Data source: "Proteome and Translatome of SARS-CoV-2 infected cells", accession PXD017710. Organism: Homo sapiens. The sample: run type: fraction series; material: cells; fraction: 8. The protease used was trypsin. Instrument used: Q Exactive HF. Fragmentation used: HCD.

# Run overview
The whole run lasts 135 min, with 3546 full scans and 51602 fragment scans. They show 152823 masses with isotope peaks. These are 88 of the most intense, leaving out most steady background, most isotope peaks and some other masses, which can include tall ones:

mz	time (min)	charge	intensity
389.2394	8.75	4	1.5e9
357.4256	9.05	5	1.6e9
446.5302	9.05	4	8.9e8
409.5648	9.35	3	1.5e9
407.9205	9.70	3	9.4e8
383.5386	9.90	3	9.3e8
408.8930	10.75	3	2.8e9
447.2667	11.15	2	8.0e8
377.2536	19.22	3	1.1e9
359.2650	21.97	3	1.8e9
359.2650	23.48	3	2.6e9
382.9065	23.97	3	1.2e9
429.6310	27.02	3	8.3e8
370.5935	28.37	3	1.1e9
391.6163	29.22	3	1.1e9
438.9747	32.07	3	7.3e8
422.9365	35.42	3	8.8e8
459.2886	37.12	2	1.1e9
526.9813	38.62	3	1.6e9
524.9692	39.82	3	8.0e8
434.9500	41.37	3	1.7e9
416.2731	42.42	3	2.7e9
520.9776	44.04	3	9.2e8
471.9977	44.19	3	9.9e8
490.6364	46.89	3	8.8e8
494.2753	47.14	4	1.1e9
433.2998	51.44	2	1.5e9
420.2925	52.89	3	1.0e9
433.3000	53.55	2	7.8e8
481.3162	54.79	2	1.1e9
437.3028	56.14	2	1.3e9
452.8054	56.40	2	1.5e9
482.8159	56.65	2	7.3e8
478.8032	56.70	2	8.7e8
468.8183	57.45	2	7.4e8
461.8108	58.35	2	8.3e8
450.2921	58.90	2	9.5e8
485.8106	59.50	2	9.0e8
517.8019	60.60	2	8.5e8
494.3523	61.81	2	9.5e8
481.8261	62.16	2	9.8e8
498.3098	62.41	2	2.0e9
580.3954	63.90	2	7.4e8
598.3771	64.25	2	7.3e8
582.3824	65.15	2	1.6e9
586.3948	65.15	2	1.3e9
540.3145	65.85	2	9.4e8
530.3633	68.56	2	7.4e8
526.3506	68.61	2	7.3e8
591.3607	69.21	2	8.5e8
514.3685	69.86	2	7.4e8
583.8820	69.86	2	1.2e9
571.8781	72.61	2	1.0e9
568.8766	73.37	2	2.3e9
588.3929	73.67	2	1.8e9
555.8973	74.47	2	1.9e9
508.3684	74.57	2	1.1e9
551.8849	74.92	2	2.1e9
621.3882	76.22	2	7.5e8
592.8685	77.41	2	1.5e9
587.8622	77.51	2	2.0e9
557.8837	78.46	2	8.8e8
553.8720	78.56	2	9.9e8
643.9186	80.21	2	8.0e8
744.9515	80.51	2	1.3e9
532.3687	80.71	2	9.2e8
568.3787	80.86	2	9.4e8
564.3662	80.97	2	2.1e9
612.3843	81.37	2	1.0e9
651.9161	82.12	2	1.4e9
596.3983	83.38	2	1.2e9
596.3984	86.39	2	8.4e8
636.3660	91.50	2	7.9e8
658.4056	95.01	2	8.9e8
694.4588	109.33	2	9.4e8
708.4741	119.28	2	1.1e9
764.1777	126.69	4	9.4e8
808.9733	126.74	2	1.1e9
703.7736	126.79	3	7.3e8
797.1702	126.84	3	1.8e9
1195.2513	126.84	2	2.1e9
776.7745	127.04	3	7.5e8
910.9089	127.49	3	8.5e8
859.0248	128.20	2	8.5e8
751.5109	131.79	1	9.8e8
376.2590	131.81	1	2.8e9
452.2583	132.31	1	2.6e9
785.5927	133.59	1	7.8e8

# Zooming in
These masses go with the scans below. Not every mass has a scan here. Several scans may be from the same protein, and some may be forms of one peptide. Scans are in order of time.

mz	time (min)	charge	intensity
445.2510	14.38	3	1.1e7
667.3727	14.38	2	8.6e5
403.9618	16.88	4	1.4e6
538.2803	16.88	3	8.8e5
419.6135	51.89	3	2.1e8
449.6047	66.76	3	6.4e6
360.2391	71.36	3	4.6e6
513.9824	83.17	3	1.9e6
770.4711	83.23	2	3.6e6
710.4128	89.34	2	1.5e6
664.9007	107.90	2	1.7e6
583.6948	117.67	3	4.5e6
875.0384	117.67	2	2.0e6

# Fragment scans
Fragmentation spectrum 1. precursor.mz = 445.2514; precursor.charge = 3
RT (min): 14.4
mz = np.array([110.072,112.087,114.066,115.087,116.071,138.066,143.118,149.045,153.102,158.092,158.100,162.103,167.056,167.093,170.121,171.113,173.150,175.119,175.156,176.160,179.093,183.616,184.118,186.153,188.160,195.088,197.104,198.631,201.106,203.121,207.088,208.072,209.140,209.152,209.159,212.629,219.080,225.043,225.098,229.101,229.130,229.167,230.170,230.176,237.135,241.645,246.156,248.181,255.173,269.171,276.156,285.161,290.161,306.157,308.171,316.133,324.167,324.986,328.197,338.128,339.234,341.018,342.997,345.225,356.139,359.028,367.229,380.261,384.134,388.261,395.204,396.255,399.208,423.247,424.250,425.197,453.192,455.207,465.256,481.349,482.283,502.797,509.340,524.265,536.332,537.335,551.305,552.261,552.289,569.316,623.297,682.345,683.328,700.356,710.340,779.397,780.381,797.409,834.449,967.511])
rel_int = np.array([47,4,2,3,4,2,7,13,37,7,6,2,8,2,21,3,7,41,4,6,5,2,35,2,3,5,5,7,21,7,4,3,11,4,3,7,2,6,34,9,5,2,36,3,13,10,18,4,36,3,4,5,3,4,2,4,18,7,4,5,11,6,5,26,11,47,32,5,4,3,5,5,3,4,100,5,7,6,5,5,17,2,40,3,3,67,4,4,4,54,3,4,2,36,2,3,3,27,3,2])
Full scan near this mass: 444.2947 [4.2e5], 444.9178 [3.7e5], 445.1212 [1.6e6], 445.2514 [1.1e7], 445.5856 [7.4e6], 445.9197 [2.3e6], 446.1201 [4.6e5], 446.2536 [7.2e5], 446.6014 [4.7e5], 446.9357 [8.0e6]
Best candidate: (+229.16)-HGIPMSHVAR [very high]
Source protein: Low molecular weight phosphotyrosine protein phosphatase (ACP1, P24666)
Assigned peaks: H immonium 110.072; R-NH3 immonium 112.087; int GI-CO 143.118; y1-NH3 158.092; int GI 171.113; y1 175.119; b1²⁺ 184.118; int SH-CO 197.104; int PM-CO 201.106; int SH-H2O 207.088; int HV-CO 209.140; b2²⁺ 212.629; int MS 219.080; int SH 225.098; int PM 229.101; y2-NH3 229.130; intact tag 230.170; int HV 237.135; y4²⁺ 241.645; y2 246.156; b3²⁺ 269.171; y5-H2O²⁺ 276.156; y5²⁺ 285.161; int SHV-H2O 306.157; int HVA 308.171; int PMS 316.133; int SHV 324.167; y3-NH3 328.197; int MSH-H2O 338.128; a1 339.234; y3 345.225; int MSH 356.139; b1 367.229; int SHVA 395.204; a2 396.255; y7²⁺ 399.208; b2 424.250; int PMSH 453.192; int MSHV 455.207; y4-NH3 465.256; y4 482.283; a3 509.340; b3 537.335; y5-H2O 551.305; int PMSHV 552.261; y5-NH3 552.289; y5 569.316; int PMSHVA 623.297; y6-H2O 682.345; y6-NH3 683.328; y6 700.356; y7-H2O 779.397; y7-NH3 780.381; y7 797.409; b6-H2O 834.449; y9 967.511

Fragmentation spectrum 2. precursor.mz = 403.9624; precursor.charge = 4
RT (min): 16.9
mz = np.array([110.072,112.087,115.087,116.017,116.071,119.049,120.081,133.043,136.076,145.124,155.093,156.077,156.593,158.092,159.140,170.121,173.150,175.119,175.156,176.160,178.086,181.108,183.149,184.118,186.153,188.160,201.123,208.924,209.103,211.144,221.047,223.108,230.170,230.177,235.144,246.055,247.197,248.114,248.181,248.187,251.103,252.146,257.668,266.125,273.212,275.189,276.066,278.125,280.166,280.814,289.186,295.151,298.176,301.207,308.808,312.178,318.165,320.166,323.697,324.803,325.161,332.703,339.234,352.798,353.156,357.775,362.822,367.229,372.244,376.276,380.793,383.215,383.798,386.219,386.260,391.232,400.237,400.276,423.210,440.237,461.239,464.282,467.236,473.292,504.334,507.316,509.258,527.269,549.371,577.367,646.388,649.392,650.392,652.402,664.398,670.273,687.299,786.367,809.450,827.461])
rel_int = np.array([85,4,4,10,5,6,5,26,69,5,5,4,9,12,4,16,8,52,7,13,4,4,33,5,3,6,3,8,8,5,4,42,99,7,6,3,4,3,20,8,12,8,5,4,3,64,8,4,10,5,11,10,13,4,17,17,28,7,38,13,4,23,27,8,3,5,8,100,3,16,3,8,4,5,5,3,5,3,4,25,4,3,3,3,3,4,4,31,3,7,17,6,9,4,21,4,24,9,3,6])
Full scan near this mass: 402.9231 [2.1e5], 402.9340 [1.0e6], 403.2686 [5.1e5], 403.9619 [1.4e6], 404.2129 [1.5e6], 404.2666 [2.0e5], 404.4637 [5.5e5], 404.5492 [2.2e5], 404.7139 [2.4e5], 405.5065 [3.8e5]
Best candidate: (+229.16)-HPISYVC(+57.02)SGAHR [very high]
Source protein: Uncharacterized protein C6orf132 (C6orf132, Q5T0Z8)
Assigned peaks: H immonium 110.072; R-NH3 immonium 112.087; C(cam) immonium 133.043; Y immonium 136.076; y2²⁺ 156.593; y1-NH3 158.092; y1 175.119; int AH-CO 181.108; int PI-CO 183.149; b1²⁺ 184.118; int IS 201.123; int AH 209.103; int PI 211.144; int SY-CO 223.108; intact tag 230.170; int SY 251.103; int GAH 266.125; int PIS-H2O 280.166; b3²⁺ 289.186; y2-NH3 295.151; int PIS 298.176; y2 312.178; b4-H2O²⁺ 323.697; b4²⁺ 332.703; a1 339.234; int SGAH 353.156; b1 367.229; y3 383.215; y4-NH3 423.210; y4 440.237; int PISY 461.239; b2 464.282; y5-H2O 509.258; y5 527.269; a3 549.371; b3 577.367; b4-H2O 646.388; b4 664.398; y6-NH3 670.273; y6 687.299; y7 786.367; b5-H2O 809.450; b5 827.461

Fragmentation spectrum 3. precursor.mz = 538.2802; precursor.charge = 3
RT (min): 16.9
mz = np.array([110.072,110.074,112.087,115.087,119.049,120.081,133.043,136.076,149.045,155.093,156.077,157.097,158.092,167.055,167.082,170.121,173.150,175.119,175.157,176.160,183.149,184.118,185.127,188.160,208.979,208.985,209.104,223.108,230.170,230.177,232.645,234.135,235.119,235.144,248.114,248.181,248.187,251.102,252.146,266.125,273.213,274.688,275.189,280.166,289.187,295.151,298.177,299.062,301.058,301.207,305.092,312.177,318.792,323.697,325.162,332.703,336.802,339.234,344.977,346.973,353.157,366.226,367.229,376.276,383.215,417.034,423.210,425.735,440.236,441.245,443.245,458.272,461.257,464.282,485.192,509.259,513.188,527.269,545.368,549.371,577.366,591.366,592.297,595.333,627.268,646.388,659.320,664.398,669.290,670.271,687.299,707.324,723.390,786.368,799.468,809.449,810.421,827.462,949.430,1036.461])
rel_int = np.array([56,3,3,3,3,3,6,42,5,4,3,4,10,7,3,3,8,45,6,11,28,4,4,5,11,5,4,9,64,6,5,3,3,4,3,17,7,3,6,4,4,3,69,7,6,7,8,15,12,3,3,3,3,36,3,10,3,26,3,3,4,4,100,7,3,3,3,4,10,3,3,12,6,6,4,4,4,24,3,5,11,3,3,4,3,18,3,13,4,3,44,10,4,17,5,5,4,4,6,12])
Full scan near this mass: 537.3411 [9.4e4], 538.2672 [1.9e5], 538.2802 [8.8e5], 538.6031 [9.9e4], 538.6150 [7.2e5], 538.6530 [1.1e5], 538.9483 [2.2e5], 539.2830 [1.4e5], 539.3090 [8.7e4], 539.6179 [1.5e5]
Same neutral mass as scan 2, in a different charge state and at about the same time. Recurring here: scan 2's b5, y1, y2, y3, y4, y5, y6 and y7.
Best candidate: (+229.16)-HPISYVC(+57.02)SGAHR [very high]
Source protein: Uncharacterized protein C6orf132 (C6orf132, Q5T0Z8)
Assigned peaks: H immonium 110.072; R-NH3 immonium 112.087; C(cam) immonium 133.043; Y immonium 136.076; y1-NH3 158.092; y1 175.119; b1²⁺ 184.118; int AH 209.104; int SY-CO 223.108; intact tag 230.170; b2²⁺ 232.645; int SY 251.102; int GAH 266.125; int PIS-H2O 280.166; b3²⁺ 289.187; y2-NH3 295.151; int PIS 298.177; int C(+57.02)SG 305.092; y2 312.177; b4-H2O²⁺ 323.697; b4²⁺ 332.703; a1 339.234; int SGAH 353.157; b1 367.229; y3 383.215; y4-NH3 423.210; y4 440.236; b2 464.282; y5-H2O 509.259; y5 527.269; a3 549.371; b3 577.366; b4-H2O 646.388; b4 664.398; y6-H2O 669.290; y6-NH3 670.271; y6 687.299; y7 786.368; a5 799.468; b5-H2O 809.449; b5 827.462; y8 949.430; y9 1036.461

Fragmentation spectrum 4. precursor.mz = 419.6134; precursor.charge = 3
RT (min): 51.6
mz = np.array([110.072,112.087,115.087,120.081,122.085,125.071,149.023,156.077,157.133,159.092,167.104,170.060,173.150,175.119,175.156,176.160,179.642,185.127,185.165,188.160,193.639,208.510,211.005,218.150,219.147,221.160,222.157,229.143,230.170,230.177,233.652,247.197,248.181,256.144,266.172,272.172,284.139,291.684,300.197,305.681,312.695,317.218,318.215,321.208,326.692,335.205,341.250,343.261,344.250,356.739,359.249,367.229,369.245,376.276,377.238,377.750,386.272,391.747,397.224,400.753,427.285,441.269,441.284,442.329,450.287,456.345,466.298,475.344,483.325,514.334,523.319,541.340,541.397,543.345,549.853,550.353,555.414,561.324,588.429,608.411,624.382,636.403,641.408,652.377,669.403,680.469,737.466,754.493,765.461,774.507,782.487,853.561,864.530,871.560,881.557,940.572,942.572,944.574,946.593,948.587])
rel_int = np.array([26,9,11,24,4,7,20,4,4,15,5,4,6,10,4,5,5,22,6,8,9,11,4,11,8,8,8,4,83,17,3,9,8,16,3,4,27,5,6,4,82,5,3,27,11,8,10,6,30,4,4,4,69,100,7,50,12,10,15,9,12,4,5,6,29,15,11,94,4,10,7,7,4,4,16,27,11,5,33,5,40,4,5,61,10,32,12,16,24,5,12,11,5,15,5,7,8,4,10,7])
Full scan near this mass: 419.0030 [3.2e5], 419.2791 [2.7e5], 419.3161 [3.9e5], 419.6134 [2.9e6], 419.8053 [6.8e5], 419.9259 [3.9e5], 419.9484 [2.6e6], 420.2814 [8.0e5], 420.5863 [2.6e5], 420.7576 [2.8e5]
Best candidate: no reliable match

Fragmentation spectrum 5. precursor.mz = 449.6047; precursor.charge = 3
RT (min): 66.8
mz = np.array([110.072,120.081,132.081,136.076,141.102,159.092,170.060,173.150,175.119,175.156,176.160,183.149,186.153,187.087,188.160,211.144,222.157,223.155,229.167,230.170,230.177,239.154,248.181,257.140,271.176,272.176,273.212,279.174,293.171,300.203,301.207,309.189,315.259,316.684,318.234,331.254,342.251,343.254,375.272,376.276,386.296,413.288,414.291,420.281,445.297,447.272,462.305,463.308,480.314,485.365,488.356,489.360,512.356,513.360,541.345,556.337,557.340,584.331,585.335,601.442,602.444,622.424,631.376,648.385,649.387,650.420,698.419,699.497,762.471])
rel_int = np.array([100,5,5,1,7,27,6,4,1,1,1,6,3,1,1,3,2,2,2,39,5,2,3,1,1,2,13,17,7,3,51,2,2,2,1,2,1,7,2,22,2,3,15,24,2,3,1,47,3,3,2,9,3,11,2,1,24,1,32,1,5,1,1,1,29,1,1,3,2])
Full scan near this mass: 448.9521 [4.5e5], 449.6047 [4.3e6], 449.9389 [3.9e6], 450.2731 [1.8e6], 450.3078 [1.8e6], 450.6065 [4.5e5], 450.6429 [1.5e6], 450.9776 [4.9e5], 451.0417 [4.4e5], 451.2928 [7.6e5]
Best candidate: (+229.16)-AFHIWSK(+229.16) [high]
Source protein: Condensin-2 complex subunit D3 (NCAPD3, P42695)
Assigned peaks: H immonium 110.072; F immonium 120.081; W immonium 159.092; y2-H2O²⁺ 223.155; intact tag 230.170; a1 273.212; b3²⁺ 293.171; b1 301.207; y3-NH3²⁺ 316.684; y1 376.276; a2 420.281; y2-H2O 445.297; y2 463.308; a3 557.340; b3 585.335; y3-H2O 631.376; y3 649.387; b4 698.419; y4 762.471
Probable co-eluting peptide: (+229.16)-LAVHPLLK(+229.16), 3+, precursor 450.31. Ions: b2 414.291; y2 489.360; b3 513.360; y3 602.444; b4 650.420; y4 699.497

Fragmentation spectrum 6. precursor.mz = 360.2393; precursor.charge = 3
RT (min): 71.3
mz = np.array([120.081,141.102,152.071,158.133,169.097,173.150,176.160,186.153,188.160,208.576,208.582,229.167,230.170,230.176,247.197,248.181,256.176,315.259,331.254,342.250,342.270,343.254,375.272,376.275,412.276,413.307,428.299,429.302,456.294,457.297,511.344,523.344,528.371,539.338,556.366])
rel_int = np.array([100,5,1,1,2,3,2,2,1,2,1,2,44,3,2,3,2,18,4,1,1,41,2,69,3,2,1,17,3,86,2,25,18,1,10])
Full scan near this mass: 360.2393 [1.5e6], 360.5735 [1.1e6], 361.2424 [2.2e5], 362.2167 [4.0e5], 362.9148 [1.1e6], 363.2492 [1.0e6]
Best candidate: no reliable match

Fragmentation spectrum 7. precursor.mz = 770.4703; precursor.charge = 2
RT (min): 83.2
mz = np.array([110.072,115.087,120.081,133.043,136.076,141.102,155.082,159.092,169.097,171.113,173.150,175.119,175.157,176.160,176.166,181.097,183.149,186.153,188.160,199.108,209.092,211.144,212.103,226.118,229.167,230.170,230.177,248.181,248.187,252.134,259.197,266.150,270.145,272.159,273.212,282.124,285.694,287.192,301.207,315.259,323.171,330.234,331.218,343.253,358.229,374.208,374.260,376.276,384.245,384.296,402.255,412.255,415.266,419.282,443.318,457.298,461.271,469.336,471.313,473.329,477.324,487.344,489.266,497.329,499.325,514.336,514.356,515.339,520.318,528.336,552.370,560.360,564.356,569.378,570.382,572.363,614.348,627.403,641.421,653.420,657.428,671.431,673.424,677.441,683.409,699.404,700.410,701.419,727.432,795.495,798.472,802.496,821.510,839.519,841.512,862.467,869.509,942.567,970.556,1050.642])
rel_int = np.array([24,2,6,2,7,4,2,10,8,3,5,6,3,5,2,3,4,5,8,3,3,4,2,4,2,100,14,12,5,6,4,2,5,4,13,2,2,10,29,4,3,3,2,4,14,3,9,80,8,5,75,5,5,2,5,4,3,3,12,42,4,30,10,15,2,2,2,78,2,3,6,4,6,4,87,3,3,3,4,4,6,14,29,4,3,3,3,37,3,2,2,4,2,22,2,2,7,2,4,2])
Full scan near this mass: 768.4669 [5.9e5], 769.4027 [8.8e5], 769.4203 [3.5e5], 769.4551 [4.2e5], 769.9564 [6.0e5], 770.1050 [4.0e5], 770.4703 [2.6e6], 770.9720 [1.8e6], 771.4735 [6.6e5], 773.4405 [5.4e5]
Best candidate: (+229.16)-ATLWPATPPK(+229.16) [very high]
Source protein: Uncharacterized protein C6orf132 (C6orf132, Q5T0Z8)
Assigned peaks: int PA-CO 141.102; W immonium 159.092; int PA 169.097; int TP-CO 171.113; int TP-H2O 181.097; int TP 199.108; intact tag 230.170; int PAT-H2O 252.134; int PAT 270.145; a1 273.212; b1 301.207; a2 374.260; y1 376.276; b2-H2O 384.245; b2 402.255; y2 473.329; a3 487.344; b3-H2O 497.329; b3 515.339; y3-H2O 552.370; y3 570.382; y4-H2O 653.420; y4 671.431; a4 673.424; b4-H2O 683.409; b4 701.419; b5 798.472; y6-H2O 821.510; y6 839.519; a6 841.512; b6 869.509; a7 942.567; b7 970.556

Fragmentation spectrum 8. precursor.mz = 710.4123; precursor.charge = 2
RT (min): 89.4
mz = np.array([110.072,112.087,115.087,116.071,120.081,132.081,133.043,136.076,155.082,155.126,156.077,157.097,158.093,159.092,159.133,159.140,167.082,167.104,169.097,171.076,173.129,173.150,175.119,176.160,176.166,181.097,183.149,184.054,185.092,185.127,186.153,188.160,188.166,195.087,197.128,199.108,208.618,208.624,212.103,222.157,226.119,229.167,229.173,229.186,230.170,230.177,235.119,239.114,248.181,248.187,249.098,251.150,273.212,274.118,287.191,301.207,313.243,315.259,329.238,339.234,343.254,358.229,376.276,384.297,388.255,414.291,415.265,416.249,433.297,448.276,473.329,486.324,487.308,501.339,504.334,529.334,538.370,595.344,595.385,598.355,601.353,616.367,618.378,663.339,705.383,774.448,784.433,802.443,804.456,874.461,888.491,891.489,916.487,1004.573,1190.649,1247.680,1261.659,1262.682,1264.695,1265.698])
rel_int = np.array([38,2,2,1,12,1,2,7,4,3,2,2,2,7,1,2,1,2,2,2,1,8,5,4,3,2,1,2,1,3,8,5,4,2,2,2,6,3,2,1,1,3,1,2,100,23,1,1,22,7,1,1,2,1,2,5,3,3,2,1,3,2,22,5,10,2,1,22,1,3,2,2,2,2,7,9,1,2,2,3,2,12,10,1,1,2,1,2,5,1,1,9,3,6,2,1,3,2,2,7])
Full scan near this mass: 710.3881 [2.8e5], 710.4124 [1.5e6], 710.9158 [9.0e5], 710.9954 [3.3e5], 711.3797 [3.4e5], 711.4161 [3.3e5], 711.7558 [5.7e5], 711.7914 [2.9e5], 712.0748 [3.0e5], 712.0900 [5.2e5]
Best candidate: unknown

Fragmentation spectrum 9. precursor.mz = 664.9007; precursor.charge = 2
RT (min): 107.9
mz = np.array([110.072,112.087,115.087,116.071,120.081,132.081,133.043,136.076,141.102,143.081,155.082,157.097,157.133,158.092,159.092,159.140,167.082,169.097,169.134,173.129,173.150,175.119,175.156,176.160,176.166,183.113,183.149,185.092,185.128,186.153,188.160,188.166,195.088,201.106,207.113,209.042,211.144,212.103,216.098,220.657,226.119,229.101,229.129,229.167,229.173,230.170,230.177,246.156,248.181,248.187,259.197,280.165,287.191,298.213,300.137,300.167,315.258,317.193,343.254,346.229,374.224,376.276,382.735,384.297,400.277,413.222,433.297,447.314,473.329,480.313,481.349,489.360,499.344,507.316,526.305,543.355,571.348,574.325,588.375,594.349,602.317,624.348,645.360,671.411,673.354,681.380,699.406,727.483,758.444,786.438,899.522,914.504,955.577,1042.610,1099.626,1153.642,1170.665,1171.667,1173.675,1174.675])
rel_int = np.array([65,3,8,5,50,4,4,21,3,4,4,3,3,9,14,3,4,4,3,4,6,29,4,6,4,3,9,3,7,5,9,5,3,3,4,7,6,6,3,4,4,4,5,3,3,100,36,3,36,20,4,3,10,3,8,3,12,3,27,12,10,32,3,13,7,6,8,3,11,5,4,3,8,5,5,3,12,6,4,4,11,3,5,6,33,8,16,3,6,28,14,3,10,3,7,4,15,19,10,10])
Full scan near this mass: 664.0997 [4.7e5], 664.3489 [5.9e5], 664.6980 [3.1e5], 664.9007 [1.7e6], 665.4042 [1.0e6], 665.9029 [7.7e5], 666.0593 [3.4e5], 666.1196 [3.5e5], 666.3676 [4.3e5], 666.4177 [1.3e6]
Best candidate: (+229.16)-GSPMALLLAAR [very high]
Source protein: Uncharacterized protein C6orf132 (C6orf132, Q5T0Z8)
Assigned peaks: R-NH3 immonium 112.087; y1-NH3 158.092; y1 175.119; y2-NH3 229.129; intact tag 230.170; y2 246.156; a1 259.197; b1 287.191; y3-NH3 300.167; y3 317.193; a2 346.229; b2 374.224; a4 574.325; b4 602.317; a5 645.360; b5 673.354; y7 727.483; a6 758.444; b6 786.438; b7 899.522; y9 955.577; y10 1042.610

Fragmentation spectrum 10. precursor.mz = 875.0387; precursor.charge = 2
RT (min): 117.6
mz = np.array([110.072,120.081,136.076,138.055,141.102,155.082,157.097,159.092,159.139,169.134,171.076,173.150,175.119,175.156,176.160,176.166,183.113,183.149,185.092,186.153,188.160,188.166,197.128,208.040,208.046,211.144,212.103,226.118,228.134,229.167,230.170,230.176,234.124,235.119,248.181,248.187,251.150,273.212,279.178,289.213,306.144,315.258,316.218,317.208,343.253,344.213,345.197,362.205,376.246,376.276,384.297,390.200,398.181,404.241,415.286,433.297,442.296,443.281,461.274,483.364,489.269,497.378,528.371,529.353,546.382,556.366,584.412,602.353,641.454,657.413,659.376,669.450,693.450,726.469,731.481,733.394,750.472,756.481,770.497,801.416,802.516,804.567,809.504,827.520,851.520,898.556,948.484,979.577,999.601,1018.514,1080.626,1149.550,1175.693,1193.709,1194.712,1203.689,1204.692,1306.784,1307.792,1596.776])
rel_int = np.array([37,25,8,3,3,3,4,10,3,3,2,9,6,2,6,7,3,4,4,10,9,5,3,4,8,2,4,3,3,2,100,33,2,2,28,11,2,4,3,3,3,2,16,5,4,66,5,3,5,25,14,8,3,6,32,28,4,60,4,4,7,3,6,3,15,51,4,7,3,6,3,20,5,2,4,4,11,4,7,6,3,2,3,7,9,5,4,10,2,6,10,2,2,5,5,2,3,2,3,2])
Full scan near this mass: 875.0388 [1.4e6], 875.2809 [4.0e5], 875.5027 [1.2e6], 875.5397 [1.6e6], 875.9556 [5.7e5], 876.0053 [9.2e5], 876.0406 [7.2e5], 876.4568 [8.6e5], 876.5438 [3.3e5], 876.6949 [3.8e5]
Best candidate: (+229.16)-NVLLTGATGFLGK(+229.16) [very high]
Source protein: Fatty acyl-CoA reductase 1 (FAR1, Q8WVX9)
Assigned peaks: F immonium 120.081; intact tag 230.170; int TGF 306.144; a1 316.218; b1 344.213; y1 376.276; a2 415.286; y2 433.297; b2 443.281; a3 528.371; y3-NH3 529.353; y3 546.382; b3 556.366; a4 641.454; b4 669.450; y4 693.450; y5 750.472; b5 770.497; b6-H2O 809.504; b6 827.520; y6 851.520; b7 898.556; y8 979.577; b8 999.601; y9 1080.626; y10-H2O 1175.693; y10 1193.709; y10+i 1194.712; b10 1203.689; b10+i 1204.692; y11 1306.784; y11+i 1307.792

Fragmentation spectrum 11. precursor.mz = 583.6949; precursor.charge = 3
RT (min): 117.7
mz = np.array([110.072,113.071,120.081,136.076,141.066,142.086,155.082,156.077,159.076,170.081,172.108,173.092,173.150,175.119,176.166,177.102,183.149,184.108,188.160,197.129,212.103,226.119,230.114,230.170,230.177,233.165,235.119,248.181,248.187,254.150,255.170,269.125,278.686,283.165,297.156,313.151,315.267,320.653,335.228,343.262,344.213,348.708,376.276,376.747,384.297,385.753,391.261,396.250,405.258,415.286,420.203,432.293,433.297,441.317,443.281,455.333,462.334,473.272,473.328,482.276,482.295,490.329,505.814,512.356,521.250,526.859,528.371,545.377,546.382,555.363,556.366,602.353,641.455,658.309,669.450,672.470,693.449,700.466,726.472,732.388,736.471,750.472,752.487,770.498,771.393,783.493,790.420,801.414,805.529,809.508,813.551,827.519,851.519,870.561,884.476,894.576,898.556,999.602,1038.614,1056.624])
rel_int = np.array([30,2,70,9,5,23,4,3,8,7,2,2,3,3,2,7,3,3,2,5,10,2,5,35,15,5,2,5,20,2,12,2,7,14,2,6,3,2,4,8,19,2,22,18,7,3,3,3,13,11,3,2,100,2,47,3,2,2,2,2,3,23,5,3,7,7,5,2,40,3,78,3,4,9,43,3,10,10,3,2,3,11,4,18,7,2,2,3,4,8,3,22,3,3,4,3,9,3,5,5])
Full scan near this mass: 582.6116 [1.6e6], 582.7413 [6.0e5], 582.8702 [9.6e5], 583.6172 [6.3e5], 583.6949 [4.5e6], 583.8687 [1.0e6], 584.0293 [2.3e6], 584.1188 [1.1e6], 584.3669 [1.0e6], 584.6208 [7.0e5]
The same neutral mass as scan 10, in a different charge state and at about the same time. Recurring here: that scan's b7, b8, y1, y2, y3, y4, y5 and y6.
Best candidate: (+229.16)-NVLLTGATGFLGK(+229.16) [very high]
Source protein: Fatty acyl-CoA reductase 1 (FAR1, Q8WVX9)
Assigned peaks: F immonium 120.081; int TG-H2O 141.066; int AT-H2O 155.082; int TG 159.076; int AT 173.092; int TGA-H2O 212.103; int TGA 230.114; intact tag 230.170; b1 344.213; y1 376.276; a2 415.286; y2 433.297; b2 443.281; a3 528.371; y3 546.382; b3 556.366; a4 641.455; b4 669.450; y4 693.449; y5 750.472; b5-H2O 752.487; b5 770.498; b6-H2O 809.508; b6 827.519; y6 851.519; a7 870.561; b7 898.556; b8 999.602; b9-H2O 1038.614; b9 1056.624

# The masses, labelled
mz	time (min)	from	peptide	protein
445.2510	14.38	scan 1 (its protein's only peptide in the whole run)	(+229.16)-HGIPMSHVAR	ACP1 (rests on one peptide)
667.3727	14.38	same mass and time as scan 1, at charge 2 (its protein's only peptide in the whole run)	(+229.16)-HGIPMSHVAR	ACP1 (rests on one peptide)
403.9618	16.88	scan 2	(+229.16)-HPISYVC(+57.02)SGAHR	C6orf132
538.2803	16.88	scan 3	(+229.16)-HPISYVC(+57.02)SGAHR	C6orf132
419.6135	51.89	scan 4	unlabelled	-
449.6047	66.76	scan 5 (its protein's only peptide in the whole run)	(+229.16)-AFHIWSK(+229.16)	NCAPD3 (rests on one peptide)
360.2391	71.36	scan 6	unlabelled	-
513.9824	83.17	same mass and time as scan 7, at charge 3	(+229.16)-ATLWPATPPK(+229.16)	C6orf132
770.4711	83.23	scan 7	(+229.16)-ATLWPATPPK(+229.16)	C6orf132
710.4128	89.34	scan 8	unlabelled	-
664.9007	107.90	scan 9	(+229.16)-GSPMALLLAAR	C6orf132
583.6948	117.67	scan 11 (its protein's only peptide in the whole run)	(+229.16)-NVLLTGATGFLGK(+229.16)	FAR1 (rests on one peptide)
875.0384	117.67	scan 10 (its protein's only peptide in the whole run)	(+229.16)-NVLLTGATGFLGK(+229.16)	FAR1 (rests on one peptide)

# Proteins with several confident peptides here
- Scans 2, 3, 7 and 9: 3 peptides of Uncharacterized protein C6orf132 (C6orf132, Q5T0Z8). These scans cover residues 655-664, 836-846 and 1173-1184 of its 1188 residues.